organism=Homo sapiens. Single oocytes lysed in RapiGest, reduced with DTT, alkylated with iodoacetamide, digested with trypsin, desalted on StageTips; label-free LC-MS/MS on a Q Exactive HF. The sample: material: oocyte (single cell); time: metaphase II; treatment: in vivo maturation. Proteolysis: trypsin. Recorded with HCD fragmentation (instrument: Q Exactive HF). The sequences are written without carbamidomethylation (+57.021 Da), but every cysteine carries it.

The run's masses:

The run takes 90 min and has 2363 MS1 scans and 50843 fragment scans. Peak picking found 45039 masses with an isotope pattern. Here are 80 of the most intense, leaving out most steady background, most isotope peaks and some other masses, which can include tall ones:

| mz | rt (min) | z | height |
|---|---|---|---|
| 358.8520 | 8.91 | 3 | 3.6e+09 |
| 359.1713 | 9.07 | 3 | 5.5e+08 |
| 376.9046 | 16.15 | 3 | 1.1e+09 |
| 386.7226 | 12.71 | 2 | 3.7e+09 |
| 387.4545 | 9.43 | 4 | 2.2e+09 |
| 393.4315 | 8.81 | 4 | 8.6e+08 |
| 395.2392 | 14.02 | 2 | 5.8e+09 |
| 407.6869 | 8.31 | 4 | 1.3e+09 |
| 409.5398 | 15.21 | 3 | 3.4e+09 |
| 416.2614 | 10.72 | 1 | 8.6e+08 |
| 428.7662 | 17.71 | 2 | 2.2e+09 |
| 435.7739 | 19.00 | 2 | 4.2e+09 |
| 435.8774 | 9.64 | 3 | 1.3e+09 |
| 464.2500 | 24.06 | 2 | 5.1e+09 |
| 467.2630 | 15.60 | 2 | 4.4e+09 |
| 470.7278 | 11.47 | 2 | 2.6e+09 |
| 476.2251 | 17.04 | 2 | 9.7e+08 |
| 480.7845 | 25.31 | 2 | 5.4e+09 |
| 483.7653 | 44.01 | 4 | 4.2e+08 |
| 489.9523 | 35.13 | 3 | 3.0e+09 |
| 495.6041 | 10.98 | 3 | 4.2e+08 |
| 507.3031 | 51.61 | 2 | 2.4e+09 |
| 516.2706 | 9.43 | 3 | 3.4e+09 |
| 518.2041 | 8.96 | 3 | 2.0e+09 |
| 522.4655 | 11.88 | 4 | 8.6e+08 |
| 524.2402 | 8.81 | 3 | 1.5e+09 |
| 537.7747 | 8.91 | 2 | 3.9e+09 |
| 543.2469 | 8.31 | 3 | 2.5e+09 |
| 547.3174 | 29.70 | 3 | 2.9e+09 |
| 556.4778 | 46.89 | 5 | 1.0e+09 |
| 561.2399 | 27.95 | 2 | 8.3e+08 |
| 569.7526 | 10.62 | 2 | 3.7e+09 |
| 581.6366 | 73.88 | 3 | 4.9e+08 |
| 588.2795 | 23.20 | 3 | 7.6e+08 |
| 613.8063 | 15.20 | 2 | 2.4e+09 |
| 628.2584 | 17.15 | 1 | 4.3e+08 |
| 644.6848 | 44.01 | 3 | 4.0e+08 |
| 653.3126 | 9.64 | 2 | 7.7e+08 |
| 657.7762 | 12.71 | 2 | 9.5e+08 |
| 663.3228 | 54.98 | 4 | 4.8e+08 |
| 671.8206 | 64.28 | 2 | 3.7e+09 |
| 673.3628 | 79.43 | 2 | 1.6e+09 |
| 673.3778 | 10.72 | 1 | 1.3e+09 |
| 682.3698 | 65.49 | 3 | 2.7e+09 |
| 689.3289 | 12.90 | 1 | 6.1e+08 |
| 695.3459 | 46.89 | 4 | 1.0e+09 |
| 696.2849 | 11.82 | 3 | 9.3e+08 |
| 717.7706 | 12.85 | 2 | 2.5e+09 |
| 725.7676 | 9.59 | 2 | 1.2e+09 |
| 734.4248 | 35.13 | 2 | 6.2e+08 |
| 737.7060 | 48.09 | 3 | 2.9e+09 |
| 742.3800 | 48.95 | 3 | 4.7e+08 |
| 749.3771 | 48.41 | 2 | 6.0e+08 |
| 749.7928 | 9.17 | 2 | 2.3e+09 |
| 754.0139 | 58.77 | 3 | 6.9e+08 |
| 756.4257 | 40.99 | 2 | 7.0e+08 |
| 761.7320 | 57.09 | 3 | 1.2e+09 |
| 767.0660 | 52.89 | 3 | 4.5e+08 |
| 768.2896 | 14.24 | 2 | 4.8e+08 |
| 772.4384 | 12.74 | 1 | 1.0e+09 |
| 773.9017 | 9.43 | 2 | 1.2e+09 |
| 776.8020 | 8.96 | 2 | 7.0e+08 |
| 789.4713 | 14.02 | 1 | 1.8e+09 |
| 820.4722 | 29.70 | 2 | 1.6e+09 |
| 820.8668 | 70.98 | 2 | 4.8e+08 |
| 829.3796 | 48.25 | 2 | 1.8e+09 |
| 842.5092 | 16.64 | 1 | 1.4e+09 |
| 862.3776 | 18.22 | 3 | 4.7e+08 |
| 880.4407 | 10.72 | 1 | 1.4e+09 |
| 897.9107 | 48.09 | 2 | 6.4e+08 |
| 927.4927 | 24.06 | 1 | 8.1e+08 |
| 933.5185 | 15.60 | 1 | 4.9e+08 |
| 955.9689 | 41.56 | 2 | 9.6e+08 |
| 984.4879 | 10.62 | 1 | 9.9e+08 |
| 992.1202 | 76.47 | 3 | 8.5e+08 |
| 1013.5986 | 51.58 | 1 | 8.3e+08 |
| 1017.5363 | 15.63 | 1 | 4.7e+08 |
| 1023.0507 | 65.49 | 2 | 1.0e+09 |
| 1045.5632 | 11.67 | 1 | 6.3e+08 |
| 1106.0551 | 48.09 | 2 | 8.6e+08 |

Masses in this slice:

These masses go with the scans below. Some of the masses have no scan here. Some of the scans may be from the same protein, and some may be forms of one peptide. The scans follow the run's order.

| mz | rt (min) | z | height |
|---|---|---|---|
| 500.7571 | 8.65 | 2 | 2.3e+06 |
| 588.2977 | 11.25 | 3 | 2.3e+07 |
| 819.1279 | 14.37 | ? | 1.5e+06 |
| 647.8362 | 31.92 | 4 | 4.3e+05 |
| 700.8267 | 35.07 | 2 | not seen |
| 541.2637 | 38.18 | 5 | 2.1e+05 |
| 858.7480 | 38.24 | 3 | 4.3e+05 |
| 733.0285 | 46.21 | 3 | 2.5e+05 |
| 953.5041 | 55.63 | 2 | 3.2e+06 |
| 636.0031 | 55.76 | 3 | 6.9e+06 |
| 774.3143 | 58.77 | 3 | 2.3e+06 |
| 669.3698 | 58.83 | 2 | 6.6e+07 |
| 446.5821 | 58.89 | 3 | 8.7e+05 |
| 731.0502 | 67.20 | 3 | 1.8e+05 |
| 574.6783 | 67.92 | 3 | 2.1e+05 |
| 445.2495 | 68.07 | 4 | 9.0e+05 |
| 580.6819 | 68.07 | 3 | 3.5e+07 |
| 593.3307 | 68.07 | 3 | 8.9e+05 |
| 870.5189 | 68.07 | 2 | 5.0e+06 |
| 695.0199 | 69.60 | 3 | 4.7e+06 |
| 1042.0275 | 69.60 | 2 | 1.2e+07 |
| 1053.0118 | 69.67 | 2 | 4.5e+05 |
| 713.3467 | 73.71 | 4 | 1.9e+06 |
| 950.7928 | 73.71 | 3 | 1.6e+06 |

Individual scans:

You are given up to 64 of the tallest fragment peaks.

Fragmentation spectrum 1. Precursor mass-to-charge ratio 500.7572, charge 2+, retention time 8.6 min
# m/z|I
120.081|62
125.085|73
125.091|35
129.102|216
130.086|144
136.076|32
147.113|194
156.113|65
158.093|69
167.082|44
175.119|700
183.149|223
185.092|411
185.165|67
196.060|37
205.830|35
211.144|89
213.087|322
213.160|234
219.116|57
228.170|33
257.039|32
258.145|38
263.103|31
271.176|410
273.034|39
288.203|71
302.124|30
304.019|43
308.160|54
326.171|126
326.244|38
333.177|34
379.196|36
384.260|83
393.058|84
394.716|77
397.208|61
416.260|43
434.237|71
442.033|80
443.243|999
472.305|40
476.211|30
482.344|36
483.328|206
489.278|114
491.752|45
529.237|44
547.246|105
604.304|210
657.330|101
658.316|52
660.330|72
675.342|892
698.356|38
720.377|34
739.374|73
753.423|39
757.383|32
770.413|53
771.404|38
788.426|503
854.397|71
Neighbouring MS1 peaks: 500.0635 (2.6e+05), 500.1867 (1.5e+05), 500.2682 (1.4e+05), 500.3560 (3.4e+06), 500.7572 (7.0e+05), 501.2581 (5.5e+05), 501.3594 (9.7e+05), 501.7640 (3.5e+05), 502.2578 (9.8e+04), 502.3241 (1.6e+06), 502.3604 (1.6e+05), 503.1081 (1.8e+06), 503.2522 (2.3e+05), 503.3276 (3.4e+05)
Peak labels:
147.11	y1 +K
333.18	y3 +GE
489.28	y4 +R
604.30	y5 +D
675.34	y6 +A
788.43	y7 +L
394.72	y7++
443.24	y8++ +P
213.09	b2 +DP
326.17	b3 +L
397.21	b4 +A
854.40	b8
129.10	y1-H2O
130.09	y1-NH3
258.15	y2-H2O
657.33	y6-H2O
658.32	y6-NH3
770.41	y7-H2O
771.40	y7-NH3
434.24	y8-H2O++
308.16	b3-H2O
379.20	b4-H2O
185.09	a2
491.75	p-H2O++
183.15	int PL-CO
211.14	int PL
Peptide: DPLADRGEK
Estimated confidence: 99%
Runners-up: none
From: Major vault protein (MVP, Q14764)

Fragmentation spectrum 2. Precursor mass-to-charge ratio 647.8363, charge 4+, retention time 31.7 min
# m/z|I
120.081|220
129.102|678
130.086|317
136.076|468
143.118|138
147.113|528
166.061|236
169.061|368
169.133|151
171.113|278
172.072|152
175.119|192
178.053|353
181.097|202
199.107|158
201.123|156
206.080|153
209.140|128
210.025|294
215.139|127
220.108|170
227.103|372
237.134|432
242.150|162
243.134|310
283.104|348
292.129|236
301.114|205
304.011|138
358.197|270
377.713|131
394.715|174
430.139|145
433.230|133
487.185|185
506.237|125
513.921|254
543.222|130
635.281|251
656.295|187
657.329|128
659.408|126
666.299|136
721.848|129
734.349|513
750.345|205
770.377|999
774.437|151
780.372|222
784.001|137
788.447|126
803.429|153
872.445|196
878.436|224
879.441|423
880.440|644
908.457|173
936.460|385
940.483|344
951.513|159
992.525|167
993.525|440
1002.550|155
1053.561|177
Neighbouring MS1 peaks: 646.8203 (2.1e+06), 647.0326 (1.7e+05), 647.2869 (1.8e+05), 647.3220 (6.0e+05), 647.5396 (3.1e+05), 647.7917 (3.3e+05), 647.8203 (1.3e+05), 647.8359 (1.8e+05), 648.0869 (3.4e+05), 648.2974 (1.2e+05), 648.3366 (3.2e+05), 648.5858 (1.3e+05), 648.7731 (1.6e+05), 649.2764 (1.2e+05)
Peak labels:
147.11	y1 +K
803.43	y7
940.48	y8 +H
1053.56	y9 +I
657.33	y11++ +ME
721.85	y12++ +E
770.38	y13++ +P
513.92	y13+++
433.23	b8++
129.10	y1-H2O
130.09	y1-NH3
Peptide: HKLVSDGQALPEMEIHLQTNAEK
Estimated confidence: 90%
Runners-up: none
From: Heat shock protein 75 kDa, mitochondrial (TRAP1, Q12931)

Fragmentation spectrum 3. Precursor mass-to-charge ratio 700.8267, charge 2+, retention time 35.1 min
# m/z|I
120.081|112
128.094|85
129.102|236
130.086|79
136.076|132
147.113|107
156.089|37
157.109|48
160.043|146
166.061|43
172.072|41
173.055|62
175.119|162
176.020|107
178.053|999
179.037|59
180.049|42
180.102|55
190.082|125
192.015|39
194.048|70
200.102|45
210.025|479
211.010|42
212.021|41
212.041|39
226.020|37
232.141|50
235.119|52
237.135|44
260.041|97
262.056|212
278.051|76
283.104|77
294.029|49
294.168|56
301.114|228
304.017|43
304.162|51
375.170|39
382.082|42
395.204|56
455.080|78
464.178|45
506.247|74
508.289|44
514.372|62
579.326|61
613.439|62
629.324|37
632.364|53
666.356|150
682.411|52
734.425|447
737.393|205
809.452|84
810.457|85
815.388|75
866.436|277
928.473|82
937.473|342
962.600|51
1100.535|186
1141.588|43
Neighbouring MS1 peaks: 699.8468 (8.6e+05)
Peak labels:
175.12	y1 +R
232.14	y2 +G
395.20	y3 +Y
508.29	y4 +L
579.33	y5 +A
666.36	y6 +S
737.39	y7 +A
866.44	y8 +E
937.47	y9 +A
1100.54	y10 +Y
173.06	b2 +N[Deamidated]G
301.11	b3 +Q
464.18	b4 +Y
157.11	y1-H2O
283.10	b3-H2O
136.08	imm(Y)
Peptide: N[Deamidated]GQYAEASALYGR
Estimated confidence: 95%
Runners-up: none
From: Mitochondrial import receptor subunit TOM34 (TOMM34, Q15785)

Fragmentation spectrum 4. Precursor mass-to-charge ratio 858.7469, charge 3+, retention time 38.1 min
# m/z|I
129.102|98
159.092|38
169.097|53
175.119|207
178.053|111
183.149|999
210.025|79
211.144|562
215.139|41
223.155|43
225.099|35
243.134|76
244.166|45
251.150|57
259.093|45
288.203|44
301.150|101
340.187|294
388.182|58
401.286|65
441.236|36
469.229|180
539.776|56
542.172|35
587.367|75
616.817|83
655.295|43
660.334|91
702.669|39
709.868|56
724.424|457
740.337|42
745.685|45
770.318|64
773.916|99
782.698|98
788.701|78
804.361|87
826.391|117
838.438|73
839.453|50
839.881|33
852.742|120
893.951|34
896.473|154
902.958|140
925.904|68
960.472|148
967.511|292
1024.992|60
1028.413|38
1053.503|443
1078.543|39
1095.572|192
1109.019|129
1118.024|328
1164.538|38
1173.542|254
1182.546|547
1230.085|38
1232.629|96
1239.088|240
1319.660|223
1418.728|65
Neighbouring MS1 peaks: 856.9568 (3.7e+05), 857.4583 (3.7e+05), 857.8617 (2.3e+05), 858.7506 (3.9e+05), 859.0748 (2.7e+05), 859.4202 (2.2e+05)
Peak labels:
175.12	y1 +R
288.20	y2 +I
401.29	y3 +L
587.37	y4 +W
724.42	y5 +H
839.45	y6 +D
896.47	y7 +G
967.51	y8 +A
1095.57	y9 +Q
1232.63	y10 +H
616.82	y10++
1319.66	y11 +S
660.33	y11++
1418.73	y12 +V
709.87	y12++
773.92	y13++ +K
838.44	y14++ +E
902.96	y15++ +E
960.47	y16++ +D
1024.99	y17++ +E
1053.50	y18++ +G
1118.02	y19++ +E
745.69	y19+++
1182.55	y20++ +E
788.70	y20+++
1239.09	y21++ +L
826.39	y21+++
211.14	b2 +PL
340.19	b3 +E
469.23	b4 +E
655.30	b6 +GE
770.32	b7 +D
1028.41	b9 +EE
740.34	b13++
804.36	b14++ +Q
839.88	b15++ +A
925.90	b17++ +GD
1078.54	y9-NH3
539.78	y9-NH3++
893.95	y15-H2O++
1109.02	y19-H2O++
1173.54	y20-H2O++
1230.09	y21-H2O++
183.15	a2
441.24	a4
852.74	p-H2O+++
215.14	int LE-CO
225.10	int SH
243.13	int LE
259.09	int EE
159.09	imm(W)
Peptide: PLEEGEDEEKVSHQAGDHWLIR
Estimated confidence: 99%
Runners-up: none
From: Major vault protein (MVP, Q14764)

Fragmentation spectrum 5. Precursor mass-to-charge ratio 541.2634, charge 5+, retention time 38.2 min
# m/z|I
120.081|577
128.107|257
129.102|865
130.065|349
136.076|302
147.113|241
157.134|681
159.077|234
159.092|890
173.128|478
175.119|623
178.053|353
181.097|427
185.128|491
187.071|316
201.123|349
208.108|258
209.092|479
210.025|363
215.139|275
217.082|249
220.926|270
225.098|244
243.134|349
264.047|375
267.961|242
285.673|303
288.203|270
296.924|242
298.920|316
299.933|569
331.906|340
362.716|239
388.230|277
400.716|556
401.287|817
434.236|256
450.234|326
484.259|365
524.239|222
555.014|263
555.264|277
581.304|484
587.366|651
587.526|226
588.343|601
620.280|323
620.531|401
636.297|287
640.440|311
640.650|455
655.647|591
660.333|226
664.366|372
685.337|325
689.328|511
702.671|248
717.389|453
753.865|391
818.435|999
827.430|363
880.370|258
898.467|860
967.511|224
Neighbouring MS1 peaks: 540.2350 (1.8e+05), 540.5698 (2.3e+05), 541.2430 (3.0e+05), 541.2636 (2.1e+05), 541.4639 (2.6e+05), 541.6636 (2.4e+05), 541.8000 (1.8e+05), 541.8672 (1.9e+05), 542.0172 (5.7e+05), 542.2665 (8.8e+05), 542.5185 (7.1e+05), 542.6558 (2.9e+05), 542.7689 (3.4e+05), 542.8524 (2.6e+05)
Relative to scan 4, this peptide measures about 128.06 Da heavier. Shared peaks include scan 4's y1, y2, y3, y4, y8 and y11++.
Peak labels:
175.12	y1 +R
288.20	y2 +I
401.29	y3 +L
587.37	y4 +W
362.72	y5++ +H
967.51	y8 +AGD
484.26	y8++
660.33	y11++ +SHQ
640.65	y16+++
702.67	y18+++ +GE
285.67	y4-NH3++
208.11	b2-H2O
209.09	b2-NH3
450.23	b4-H2O
636.30	b6-H2O
880.37	b8-H2O
159.09	imm(W)
Peptide: QPLEEGEDEEKVSHQAGDHWLIR
Estimated confidence: 90%
Runners-up: none
From: Major vault protein (MVP, Q14764)

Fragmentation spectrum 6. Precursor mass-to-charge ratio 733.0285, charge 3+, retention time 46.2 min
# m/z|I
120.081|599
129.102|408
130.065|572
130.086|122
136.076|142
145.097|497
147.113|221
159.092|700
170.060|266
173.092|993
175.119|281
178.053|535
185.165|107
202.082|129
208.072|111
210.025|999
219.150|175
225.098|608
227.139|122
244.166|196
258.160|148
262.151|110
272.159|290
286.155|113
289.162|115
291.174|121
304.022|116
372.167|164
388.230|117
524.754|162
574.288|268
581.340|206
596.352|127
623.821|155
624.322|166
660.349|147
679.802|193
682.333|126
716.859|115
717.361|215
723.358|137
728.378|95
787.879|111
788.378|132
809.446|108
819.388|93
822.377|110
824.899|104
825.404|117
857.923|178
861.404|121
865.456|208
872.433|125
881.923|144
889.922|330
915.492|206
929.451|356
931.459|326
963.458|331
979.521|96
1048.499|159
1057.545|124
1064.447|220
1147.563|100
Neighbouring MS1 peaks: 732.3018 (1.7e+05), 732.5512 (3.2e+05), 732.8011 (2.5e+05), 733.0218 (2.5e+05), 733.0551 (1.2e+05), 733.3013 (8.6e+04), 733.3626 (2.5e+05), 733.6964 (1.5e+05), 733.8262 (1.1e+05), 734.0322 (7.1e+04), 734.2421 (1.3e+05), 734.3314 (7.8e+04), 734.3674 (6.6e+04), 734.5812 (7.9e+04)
Peak labels:
175.12	y1 +R
660.35	y6
872.43	y8 +PD
929.45	y9 +G
1057.55	y10 +K
723.36	y14++
787.88	y15++ +E
861.40	y16++ +F
889.92	y17++ +G
173.09	b2 +TA
272.16	b3 +V
963.46	b19++
596.35	y6-CH4SO
865.46	y9-CH4SO
857.92	y17-CH4SO++
145.10	a2
244.17	a3
120.08	imm(F)
788.38	y15++ M+1
Peptide: TAVFGFETSEAKGPDGM[Oxidation]ALPR
Estimated confidence: 98%
Runners-up: none
From: Major vault protein (MVP, Q14764)

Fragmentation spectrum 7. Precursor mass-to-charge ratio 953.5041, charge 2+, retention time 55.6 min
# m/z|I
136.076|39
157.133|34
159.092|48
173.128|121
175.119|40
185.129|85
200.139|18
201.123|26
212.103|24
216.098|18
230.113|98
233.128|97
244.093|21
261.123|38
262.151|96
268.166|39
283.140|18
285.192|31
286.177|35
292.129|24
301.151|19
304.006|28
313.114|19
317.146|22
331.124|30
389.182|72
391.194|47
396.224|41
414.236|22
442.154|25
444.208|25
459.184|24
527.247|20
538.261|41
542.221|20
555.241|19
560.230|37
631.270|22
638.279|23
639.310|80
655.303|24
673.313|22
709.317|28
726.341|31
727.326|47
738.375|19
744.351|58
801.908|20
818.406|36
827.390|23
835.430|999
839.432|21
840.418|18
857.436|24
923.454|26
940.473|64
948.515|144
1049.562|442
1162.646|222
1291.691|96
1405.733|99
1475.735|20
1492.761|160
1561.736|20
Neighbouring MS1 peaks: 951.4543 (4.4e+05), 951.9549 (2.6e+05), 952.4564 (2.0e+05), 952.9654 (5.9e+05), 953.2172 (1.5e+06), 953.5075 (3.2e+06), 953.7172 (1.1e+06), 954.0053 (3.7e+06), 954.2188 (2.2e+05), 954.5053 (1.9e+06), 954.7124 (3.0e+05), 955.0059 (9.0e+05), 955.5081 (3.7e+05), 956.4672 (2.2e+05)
Peak labels:
175.12	y1 +R
262.15	y2 +S
391.19	y3 +E
538.26	y4 +F
639.31	y5 +T
738.38	y6 +V
835.43	y7 +P
948.52	y8 +I
1049.56	y9 +T
1162.65	y10 +I
1291.69	y11 +E
1405.73	y12 +N
1492.76	y13 +S
185.13	b2 +LA
286.18	b3 +T
414.24	b4 +Q
744.35	b7 +SNE
857.44	b8 +I
818.41	y7-NH3
1475.74	y13-NH3
801.91	y14-H2O++
268.17	b3-H2O
396.22	b4-H2O
726.34	b7-H2O
727.33	b7-NH3
839.43	b8-H2O
940.47	b9-H2O
157.13	a2
173.13	int VT-CO
201.12	int VT
212.10	int TQ-H2O
216.10	int QS
230.11	int TQ
244.09	int NE
283.14	int ATQ-H2O
301.15	int ATQ
313.11	int SNE-H2O
317.15	int TQS
331.12	int SNE
444.21	int SNEI
459.18	int QSNE
Peptide: LATQSNEITIPVTFESR
Estimated confidence: 99%
Runners-up: none
From: Heat shock protein beta-1 (HSPB1, P04792)

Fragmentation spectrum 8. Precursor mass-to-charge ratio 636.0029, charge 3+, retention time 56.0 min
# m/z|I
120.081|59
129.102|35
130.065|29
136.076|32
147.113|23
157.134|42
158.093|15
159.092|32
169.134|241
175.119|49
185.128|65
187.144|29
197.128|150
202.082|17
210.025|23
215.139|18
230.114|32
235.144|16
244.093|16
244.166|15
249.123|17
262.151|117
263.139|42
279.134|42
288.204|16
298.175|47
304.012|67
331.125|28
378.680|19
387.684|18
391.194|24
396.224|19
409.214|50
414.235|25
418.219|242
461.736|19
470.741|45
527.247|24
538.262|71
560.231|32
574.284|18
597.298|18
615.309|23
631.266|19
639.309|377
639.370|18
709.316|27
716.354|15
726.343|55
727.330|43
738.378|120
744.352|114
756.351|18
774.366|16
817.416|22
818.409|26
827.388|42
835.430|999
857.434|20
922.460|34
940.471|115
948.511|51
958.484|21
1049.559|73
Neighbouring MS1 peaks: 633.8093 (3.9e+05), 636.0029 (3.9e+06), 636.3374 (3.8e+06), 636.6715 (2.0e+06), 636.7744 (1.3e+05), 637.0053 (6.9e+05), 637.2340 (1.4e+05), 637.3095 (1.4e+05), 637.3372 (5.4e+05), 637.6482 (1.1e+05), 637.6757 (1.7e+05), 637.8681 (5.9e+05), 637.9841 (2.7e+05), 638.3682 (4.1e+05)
Same neutral mass as scan 7, in a different charge state and at about the same time. The peaks in common include scan 7's y2, y3, y4, y5, y6, y7, y8 and y9.
Peak labels:
175.12	y1 +R
262.15	y2 +S
391.19	y3 +E
538.26	y4 +F
639.31	y5 +T
738.38	y6 +V
835.43	y7 +P
418.22	y7++
948.51	y8 +I
1049.56	y9 +T
185.13	b2 +LA
414.24	b4 +TQ
615.31	b6 +SN
744.35	b7 +E
857.43	b8 +I
958.48	b9 +T
158.09	y1-NH3
817.42	y7-H2O
818.41	y7-NH3
409.21	y7-H2O++
396.22	b4-H2O
597.30	b6-H2O
726.34	b7-H2O
727.33	b7-NH3
940.47	b9-H2O
157.13	a2
716.35	a7
169.13	int PV-CO
187.14	int IT-CO
197.13	int PV
202.08	int SN
215.14	int IT
230.11	int TQ
244.09	int NE
249.12	int TF
298.18	int PVT
331.13	int SNE
574.28	int PVTFE
120.08	imm(F)
Peptide: LATQSNEITIPVTFESR
Estimated confidence: 99%
Runners-up: none
From: Heat shock protein beta-1 (HSPB1, P04792)

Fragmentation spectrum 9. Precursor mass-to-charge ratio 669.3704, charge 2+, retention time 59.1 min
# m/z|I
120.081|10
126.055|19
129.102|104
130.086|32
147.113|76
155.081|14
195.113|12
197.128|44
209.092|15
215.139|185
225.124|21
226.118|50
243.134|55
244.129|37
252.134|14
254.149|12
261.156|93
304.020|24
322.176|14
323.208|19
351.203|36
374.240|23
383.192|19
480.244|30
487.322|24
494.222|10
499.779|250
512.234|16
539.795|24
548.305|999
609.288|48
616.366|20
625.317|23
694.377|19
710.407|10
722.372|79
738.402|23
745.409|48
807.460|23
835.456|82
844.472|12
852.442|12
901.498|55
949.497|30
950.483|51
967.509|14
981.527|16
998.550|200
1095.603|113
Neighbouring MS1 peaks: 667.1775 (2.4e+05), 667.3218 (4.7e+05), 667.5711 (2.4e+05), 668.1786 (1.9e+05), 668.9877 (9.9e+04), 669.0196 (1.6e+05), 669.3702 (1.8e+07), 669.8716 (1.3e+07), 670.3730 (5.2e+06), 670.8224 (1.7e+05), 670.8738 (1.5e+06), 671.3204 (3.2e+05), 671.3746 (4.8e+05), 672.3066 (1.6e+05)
Peak labels:
147.11	y1 +K
261.16	y2 +N
374.24	y3 +L
487.32	y4 +L
616.37	y5 +E
745.41	y6 +E
844.47	y7 +V
901.50	y8 +G
998.55	y9 +P
499.78	y9++
1095.60	y10 +P
548.31	y10++
243.13	b2 +EL
722.37	b7
129.10	y1-H2O
130.09	y1-NH3
244.13	y2-NH3
981.53	y9-NH3
539.80	y10-NH3++
225.12	b2-H2O
322.18	b3-H2O
215.14	a2
694.38	a7
155.08	int PG
195.11	int PP
252.13	int PPG
254.15	int PGV
351.20	int PPGV
383.19	int PGVE
480.24	int PPGVE
512.23	int PGVEE
609.29	int PPGVEE
625.32	int PGVEEL
Peptide: ELPPGVEELLNK
Estimated confidence: 99%
Runners-up: none
From: Major vault protein (MVP, Q14764)

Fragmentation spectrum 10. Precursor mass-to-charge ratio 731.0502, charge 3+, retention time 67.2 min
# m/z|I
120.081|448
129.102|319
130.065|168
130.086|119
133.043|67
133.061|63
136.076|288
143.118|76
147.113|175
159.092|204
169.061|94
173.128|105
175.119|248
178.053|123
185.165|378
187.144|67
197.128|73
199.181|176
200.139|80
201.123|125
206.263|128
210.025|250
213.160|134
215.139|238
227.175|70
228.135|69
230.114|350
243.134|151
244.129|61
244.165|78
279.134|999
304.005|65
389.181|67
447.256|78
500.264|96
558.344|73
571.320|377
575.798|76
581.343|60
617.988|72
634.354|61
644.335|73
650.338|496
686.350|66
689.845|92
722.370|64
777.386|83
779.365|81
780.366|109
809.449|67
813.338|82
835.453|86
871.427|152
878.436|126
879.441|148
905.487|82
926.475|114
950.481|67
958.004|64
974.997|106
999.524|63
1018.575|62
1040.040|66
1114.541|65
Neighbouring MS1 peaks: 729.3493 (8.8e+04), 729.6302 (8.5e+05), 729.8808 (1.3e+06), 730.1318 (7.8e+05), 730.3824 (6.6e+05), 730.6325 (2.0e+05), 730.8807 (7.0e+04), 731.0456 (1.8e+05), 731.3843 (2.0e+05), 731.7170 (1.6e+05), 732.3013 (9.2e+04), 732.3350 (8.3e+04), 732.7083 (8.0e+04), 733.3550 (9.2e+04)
Relative to scan 9, the neutral mass is about 853.40 Da heavier. Shared peaks include scan 9's b2 and b7. Shifted by that mass, divided by the ion's charge: scan 9's y2 to 1114.54 (y10 here), y9++ to 926.48 (y17++ here), y10++ to 975.00 (y18++ here).
Peak labels:
175.12	y1 +R
571.32	y5
686.35	y6 +D
871.43	y8 +GQ
999.52	y9 +K
500.26	y9++
1114.54	y10 +N[Deamidated]
926.48	y17++
617.99	y17+++
975.00	y18++ +P
650.34	y18+++
243.13	b2 +EL
722.37	b7
215.14	a2
Peptide: ELPPGVEELLN[Deamidated]KGQDPLADR
Estimated confidence: 90%
Runners-up: none
From: Major vault protein (MVP, Q14764)

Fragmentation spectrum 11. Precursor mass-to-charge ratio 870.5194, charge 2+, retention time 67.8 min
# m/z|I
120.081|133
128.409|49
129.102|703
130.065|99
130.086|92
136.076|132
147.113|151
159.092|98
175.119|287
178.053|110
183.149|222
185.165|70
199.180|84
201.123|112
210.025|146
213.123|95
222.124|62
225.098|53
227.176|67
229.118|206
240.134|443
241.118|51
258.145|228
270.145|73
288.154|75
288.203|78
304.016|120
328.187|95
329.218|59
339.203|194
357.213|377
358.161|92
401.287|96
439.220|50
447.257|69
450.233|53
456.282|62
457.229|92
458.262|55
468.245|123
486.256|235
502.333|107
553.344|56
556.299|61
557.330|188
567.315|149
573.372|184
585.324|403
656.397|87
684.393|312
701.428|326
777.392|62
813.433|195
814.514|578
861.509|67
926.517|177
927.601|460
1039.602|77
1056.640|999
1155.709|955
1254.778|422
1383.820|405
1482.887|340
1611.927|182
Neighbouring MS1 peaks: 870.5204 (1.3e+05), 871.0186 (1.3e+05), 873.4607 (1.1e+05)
Peak labels:
175.12	y1 +R
288.20	y2 +I
401.29	y3 +I
502.33	y4 +T
573.37	y5 +A
701.43	y6 +Q
814.51	y7 +I
927.60	y8 +I
1056.64	y9 +E
1155.71	y10 +V
1254.78	y11 +V
1383.82	y12 +E
1482.89	y13 +V
1611.93	y14 +E
258.15	b2 +KE
357.21	b3 +V
486.26	b4 +E
585.32	b5 +V
684.39	b6 +V
813.43	b7 +E
926.52	b8 +I
1039.60	b9 +I
240.13	b2-H2O
241.12	b2-NH3
339.20	b3-H2O
468.25	b4-H2O
567.32	b5-H2O
329.22	a3
458.26	a4
557.33	a5
656.40	a6
861.51	p-H2O++
199.18	int II-CO
201.12	int EV-CO
227.18	int II
229.12	int EV
328.19	int VEV
358.16	int EVE
457.23	int EVEV
Peptide: KEVEVVEIIQATIIR
Estimated confidence: 99%
Runners-up: none
From: Major vault protein (MVP, Q14764)

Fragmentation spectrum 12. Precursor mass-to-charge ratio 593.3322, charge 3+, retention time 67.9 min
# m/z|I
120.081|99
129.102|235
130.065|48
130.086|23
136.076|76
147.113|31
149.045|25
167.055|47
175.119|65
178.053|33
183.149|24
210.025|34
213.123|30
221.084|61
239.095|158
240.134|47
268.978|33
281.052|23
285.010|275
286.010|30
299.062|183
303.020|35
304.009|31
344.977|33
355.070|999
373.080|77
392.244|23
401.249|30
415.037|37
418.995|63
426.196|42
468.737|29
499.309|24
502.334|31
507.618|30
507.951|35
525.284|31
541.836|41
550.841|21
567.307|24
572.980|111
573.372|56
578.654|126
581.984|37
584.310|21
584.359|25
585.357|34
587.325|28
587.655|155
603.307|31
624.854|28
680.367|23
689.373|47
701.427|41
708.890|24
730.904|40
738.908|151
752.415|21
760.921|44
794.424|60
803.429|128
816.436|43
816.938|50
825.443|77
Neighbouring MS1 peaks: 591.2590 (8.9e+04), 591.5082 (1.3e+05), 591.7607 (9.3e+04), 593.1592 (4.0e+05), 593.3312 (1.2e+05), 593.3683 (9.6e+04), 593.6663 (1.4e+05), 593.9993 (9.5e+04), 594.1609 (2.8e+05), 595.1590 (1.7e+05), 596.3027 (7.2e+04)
Relative to scan 11, the neutral mass is about 37.95 Da heavier. Shared peaks include that scan's y1, y4, y5 and y6.
Peak labels:
175.12	y1 +R
502.33	y4 +TII
573.37	y5 +A
701.43	y6 +Q
760.92	y13++
507.62	y13+++
825.44	y14++ +E
426.20	b7++
603.31	b10++ +IIQ
752.42	y13-NH3++
816.44	y14-H2O++
816.94	y14-NH3++
240.13	b2-H2O
567.31	b5-H2O
587.33	p-H2O+++
587.66	p-NH3+++
507.95	y13+++ M+1
Peptide: KEVEVVEIIQATIIR plus a potassium ion in place of a proton (+37.956 Da), site not determined
Estimated confidence: 90%
Runners-up: none
From: Major vault protein (MVP, Q14764)

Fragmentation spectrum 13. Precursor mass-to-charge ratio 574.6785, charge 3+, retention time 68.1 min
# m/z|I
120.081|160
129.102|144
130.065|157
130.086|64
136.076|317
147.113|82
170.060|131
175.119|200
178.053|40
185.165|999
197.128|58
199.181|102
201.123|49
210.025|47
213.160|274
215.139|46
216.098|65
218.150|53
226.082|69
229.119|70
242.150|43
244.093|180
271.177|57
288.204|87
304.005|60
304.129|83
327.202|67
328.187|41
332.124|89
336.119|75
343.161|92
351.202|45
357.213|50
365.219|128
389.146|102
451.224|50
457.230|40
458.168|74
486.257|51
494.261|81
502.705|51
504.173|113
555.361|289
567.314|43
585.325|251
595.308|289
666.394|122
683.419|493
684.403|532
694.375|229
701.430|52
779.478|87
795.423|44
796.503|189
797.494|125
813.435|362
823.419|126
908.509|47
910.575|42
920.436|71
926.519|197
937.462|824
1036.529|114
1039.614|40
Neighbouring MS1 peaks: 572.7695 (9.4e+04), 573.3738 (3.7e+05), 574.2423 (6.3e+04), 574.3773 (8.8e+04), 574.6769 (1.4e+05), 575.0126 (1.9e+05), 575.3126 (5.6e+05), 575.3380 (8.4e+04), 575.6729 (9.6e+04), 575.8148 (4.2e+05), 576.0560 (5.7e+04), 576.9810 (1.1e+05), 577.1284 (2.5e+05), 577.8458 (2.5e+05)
Against scan 11, the neutral mass is about 18.01 Da lighter. The peaks in common include that scan's b3, b4, b5, b7, b8, y1 and y2. Shifted by that mass: scan 11's y5 to 555.36, y6 to 683.42, y7 to 796.50.
Peak labels:
175.12	y1 +R
288.20	y2 +I
555.36	y5 +AT[Dehydrated]I
683.42	y6 +Q
796.50	y7 +I
357.21	b3 +KEV
486.26	b4 +E
585.33	b5 +V
813.44	b7 +VE
926.52	b8 +I
271.18	y2-NH3
779.48	y7-NH3
567.31	b5-H2O
795.42	b7-H2O
908.51	b8-H2O
328.19	int VEV
457.23	int EVEV
Peptide: KEVEVVEIIQAT[Dehydrated]IIR
Estimated confidence: 85%
Runners-up: none
From: Major vault protein (MVP, Q14764)

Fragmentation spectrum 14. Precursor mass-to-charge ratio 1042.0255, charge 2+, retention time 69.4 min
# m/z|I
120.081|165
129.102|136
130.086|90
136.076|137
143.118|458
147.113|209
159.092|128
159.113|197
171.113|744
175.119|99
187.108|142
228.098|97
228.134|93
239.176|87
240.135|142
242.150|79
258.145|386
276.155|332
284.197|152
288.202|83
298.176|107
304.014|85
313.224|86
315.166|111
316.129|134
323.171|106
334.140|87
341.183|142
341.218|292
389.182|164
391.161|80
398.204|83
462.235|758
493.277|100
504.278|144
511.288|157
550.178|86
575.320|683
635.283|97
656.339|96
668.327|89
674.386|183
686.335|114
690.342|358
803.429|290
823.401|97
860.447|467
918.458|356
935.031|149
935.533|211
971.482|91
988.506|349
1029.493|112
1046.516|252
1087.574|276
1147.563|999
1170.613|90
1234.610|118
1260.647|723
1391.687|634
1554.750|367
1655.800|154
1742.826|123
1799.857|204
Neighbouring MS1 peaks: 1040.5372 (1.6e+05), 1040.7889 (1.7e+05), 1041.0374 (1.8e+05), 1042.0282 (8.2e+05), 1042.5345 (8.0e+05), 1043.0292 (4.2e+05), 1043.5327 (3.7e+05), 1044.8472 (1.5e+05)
Peak labels:
147.11	y1 +K
276.16	y2 +E
462.24	y3 +W
575.32	y4 +L
674.39	y5 +V
803.43	y6 +E
918.46	y7 +D
1046.52	y8 +Q
1147.56	y9 +T
1260.65	y10 +L
1391.69	y11 +M
1554.75	y12 +Y
1655.80	y13 +T
1742.83	y14 +S
1799.86	y15 +G
171.11	b2 +AV
284.20	b3 +I
341.22	b4 +G
823.40	b8
129.10	y1-H2O
130.09	y1-NH3
258.15	y2-H2O
1029.49	y8-NH3
511.29	b6-H2O
143.12	a2
313.22	a4
316.13	int WE
136.08	imm(Y)
159.09	imm(W)
Peptide: AVIGSTYMLTQDEVLWEK
Estimated confidence: 99%
Runners-up: none
From: Major vault protein (MVP, Q14764)
Probably mixed in: SVFDGDDLM[Oxidation]VQGLGESELR (2+), giving y1 175.12, b2 187.11, y2 288.20, y4 504.28, y6 690.34, y8 860.45, y9 988.51, y10 1087.57, y11 1234.61

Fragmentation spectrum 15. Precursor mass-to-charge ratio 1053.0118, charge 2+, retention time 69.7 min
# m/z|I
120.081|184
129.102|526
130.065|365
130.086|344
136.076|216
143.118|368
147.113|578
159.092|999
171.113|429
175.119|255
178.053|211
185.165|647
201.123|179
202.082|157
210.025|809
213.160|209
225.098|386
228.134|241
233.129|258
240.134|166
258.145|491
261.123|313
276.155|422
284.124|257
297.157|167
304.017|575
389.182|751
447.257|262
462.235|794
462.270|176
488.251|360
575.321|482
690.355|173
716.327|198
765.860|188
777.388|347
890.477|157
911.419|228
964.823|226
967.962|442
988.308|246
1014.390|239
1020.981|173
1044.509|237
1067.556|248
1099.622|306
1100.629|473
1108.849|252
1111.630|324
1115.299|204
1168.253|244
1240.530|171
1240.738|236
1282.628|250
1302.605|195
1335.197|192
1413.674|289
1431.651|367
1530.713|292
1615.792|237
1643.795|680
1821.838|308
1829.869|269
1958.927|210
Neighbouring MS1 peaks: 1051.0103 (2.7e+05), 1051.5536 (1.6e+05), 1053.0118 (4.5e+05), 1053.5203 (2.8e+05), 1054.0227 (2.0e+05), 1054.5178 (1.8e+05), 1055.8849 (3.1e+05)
Against scan 14, this peptide measures about 21.97 Da heavier. The peaks in common include that scan's b2, y1, y2, y3 and y4. Shifted by that mass: scan 14's y10 to 1282.63, y11 to 1413.67, y15 to 1821.84.
Peak labels:
147.11	y1 +K
276.16	y2 +E
462.24	y3 +W
575.32	y4 +L
1282.63	y10
1413.67	y11 +M
1821.84	y15
911.42	y15++
967.96	y16++ +I
171.11	b2 +AV
1302.61	b12
1431.65	b13 +E
1530.71	b14 +V
1643.80	b15 +L
1829.87	b16 +W
1958.93	b17 +E
129.10	y1-H2O
130.09	y1-NH3
258.15	y2-H2O
143.12	a2
1615.79	a15
1044.51	p-NH3++
185.17	int VI-CO
213.16	int VI
136.08	imm(Y)
159.09	imm(W)
Peptide: AVIGSTYMLTQDEVLWEK with a sodium ion in place of a proton (+21.982 Da); the site is not settled
Estimated confidence: 90%
Runners-up: none
From: Major vault protein (MVP, Q14764)

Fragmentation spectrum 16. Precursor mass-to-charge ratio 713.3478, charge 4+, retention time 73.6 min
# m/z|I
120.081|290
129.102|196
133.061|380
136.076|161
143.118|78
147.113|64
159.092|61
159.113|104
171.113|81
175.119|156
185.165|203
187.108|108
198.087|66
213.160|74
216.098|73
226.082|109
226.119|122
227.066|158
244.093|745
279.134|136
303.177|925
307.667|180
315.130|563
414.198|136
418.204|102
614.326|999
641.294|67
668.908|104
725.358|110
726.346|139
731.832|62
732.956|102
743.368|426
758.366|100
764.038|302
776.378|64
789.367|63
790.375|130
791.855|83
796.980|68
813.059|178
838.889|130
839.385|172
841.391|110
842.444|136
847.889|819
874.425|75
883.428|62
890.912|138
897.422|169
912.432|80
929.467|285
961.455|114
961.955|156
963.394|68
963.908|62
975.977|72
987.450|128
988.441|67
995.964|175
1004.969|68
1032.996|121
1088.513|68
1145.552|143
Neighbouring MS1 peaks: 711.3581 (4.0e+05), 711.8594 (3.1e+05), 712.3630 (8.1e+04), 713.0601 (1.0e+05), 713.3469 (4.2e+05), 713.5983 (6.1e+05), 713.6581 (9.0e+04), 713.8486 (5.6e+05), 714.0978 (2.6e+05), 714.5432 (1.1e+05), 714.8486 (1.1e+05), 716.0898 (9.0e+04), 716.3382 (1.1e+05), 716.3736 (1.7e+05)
Peak labels:
175.12	y1 +R
303.18	y2 +Q
418.20	y3 +D
614.33	y5 +PV
307.67	y5++
743.37	y6 +E
842.44	y7 +V
929.47	y8 +S
791.86	y14++
841.39	y15++ +V
975.98	y18++ +GLV
1033.00	y19++ +N
1145.55	y21++ +PQ
244.09	b2 +DQ
315.13	b3 +A
414.20	b4 +V
725.36	y6-H2O
726.35	y6-NH3
1088.51	y20-NH3++
226.08	b2-H2O
227.07	b2-NH3
641.29	b6-NH3
216.10	a2
143.12	int AV-CO
159.11	int VS-CO
171.11	int AV
185.17	int LV-CO
187.11	int VS
213.16	int LV
226.12	int PQ
120.08	imm(F)
Peptide: DQAVFPQNGLVVSSVDVQSVEPVDQR, carrying a potassium ion in place of a proton (+37.956 Da) at an undetermined site
Estimated confidence: 90%
Runners-up: none
From: Major vault protein (MVP, Q14764)

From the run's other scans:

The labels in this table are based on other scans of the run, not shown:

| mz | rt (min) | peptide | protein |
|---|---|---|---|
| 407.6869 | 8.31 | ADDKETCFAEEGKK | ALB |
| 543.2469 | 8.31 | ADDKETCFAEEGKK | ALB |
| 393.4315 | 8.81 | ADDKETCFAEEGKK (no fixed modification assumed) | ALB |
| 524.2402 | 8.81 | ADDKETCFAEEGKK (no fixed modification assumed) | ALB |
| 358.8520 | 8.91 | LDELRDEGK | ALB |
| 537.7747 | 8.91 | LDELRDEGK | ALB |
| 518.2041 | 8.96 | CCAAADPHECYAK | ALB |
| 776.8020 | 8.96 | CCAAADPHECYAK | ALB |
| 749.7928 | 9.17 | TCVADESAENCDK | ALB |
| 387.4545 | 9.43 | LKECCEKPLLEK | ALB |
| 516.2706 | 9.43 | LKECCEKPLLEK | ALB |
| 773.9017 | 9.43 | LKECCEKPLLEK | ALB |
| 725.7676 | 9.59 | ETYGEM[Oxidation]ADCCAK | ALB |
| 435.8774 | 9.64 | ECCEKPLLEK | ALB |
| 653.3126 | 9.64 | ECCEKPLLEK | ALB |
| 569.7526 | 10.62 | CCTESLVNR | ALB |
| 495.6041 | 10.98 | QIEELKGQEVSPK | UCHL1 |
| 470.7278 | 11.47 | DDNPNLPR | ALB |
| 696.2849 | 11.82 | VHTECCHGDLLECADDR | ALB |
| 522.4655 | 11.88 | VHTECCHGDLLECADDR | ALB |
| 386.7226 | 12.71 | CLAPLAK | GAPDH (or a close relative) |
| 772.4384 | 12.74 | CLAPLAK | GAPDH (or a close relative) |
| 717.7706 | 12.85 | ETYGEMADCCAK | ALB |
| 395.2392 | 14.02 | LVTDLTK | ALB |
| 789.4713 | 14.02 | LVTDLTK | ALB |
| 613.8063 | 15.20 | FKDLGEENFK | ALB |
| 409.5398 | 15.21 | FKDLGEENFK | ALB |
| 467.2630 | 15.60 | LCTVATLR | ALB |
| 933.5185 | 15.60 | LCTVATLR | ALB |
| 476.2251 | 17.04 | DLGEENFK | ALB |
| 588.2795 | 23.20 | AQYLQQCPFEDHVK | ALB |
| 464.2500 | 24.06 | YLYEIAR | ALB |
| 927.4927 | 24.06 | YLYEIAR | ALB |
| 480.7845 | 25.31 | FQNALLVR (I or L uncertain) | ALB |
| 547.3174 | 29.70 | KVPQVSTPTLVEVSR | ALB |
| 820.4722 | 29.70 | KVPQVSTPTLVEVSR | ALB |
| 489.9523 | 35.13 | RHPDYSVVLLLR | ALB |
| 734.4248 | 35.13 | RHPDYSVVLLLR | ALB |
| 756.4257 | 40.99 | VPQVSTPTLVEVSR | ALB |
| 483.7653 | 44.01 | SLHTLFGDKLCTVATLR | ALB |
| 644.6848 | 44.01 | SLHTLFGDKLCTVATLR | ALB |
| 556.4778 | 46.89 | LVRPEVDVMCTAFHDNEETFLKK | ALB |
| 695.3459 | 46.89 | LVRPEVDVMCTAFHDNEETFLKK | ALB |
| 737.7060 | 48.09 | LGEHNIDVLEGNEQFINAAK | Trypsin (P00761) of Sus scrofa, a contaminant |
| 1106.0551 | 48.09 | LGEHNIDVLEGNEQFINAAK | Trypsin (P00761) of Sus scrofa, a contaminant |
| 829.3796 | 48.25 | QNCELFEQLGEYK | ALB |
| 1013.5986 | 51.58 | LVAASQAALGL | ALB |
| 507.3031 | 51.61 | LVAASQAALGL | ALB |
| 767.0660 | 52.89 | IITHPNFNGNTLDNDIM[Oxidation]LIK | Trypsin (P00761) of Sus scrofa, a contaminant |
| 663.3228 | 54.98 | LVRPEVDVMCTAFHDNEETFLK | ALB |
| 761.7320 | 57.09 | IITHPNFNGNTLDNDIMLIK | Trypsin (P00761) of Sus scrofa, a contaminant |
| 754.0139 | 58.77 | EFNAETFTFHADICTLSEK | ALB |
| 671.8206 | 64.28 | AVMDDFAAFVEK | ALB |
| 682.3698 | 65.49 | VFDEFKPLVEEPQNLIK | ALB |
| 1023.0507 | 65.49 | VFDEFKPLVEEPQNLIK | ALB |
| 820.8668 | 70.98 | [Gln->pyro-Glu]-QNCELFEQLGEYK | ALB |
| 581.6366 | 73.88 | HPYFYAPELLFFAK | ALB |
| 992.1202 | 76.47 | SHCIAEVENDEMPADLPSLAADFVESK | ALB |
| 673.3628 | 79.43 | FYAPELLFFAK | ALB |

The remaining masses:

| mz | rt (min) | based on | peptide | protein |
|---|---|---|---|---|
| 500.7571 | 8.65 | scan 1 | DPLADRGEK | MVP |
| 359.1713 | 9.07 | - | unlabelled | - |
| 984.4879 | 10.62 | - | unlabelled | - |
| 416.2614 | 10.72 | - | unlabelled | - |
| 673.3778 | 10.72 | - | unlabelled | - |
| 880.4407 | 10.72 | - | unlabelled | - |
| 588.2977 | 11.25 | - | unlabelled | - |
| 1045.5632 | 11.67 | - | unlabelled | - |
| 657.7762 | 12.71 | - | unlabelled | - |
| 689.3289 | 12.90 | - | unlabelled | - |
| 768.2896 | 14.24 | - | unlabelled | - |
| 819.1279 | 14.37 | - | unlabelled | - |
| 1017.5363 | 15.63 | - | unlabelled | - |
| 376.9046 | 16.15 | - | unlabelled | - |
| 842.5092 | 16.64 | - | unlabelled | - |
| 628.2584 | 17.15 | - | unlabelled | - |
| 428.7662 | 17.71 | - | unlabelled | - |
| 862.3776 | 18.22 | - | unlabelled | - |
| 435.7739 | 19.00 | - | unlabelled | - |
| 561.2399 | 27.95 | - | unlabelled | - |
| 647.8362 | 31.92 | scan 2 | HKLVSDGQALPEMEIHLQTNAEK | TRAP1 |
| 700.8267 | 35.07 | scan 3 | N[Deamidated]GQYAEASALYGR | TOMM34 |
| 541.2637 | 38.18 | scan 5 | QPLEEGEDEEKVSHQAGDHWLIR | MVP |
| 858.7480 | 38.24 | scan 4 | PLEEGEDEEKVSHQAGDHWLIR | MVP |
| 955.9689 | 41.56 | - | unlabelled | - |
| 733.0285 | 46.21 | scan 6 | TAVFGFETSEAKGPDGM[Oxidation]ALPR | MVP |
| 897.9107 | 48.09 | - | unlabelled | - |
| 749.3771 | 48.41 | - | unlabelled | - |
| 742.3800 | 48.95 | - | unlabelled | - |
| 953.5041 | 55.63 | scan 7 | LATQSNEITIPVTFESR | HSPB1 |
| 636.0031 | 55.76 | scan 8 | LATQSNEITIPVTFESR | HSPB1 |
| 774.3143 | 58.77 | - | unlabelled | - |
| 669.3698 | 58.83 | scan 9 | ELPPGVEELLNK | MVP |
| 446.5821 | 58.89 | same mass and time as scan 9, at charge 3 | ELPPGVEELLNK | MVP |
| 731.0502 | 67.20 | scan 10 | ELPPGVEELLN[Deamidated]KGQDPLADR | MVP |
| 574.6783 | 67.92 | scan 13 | KEVEVVEIIQAT[Dehydrated]IIR | MVP |
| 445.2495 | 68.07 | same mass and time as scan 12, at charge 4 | KEVEVVEIIQATIIR with a potassium ion in place of a proton (+37.956 Da); the site is not settled | MVP |
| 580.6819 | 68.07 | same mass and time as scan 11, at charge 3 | KEVEVVEIIQATIIR | MVP |
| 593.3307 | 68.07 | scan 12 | KEVEVVEIIQATIIR with a potassium ion in place of a proton (+37.956 Da) (unlocalised) | MVP |
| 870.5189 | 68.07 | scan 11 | KEVEVVEIIQATIIR | MVP |
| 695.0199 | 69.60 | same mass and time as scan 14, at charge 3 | AVIGSTYMLTQDEVLWEK | MVP |
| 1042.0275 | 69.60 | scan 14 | AVIGSTYMLTQDEVLWEK | MVP |
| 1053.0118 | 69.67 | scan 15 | AVIGSTYMLTQDEVLWEK plus a sodium ion in place of a proton (+21.982 Da), site not determined | MVP |
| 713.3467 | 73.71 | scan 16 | DQAVFPQNGLVVSSVDVQSVEPVDQR + a potassium ion in place of a proton (+37.956 Da) (site open) | MVP |
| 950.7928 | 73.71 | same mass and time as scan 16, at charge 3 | DQAVFPQNGLVVSSVDVQSVEPVDQR + a potassium ion in place of a proton (+37.956 Da) (site open) | MVP |

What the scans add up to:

- Scans 1, 4, 5, 6, 9, 10, 11, 12, 13, 14, 15 and 16: 9 peptides of Major vault protein (MVP, Q14764). These scans cover residues 155-169, 338-360, 400-440, 601-621 and 624-649 of its 893 residues.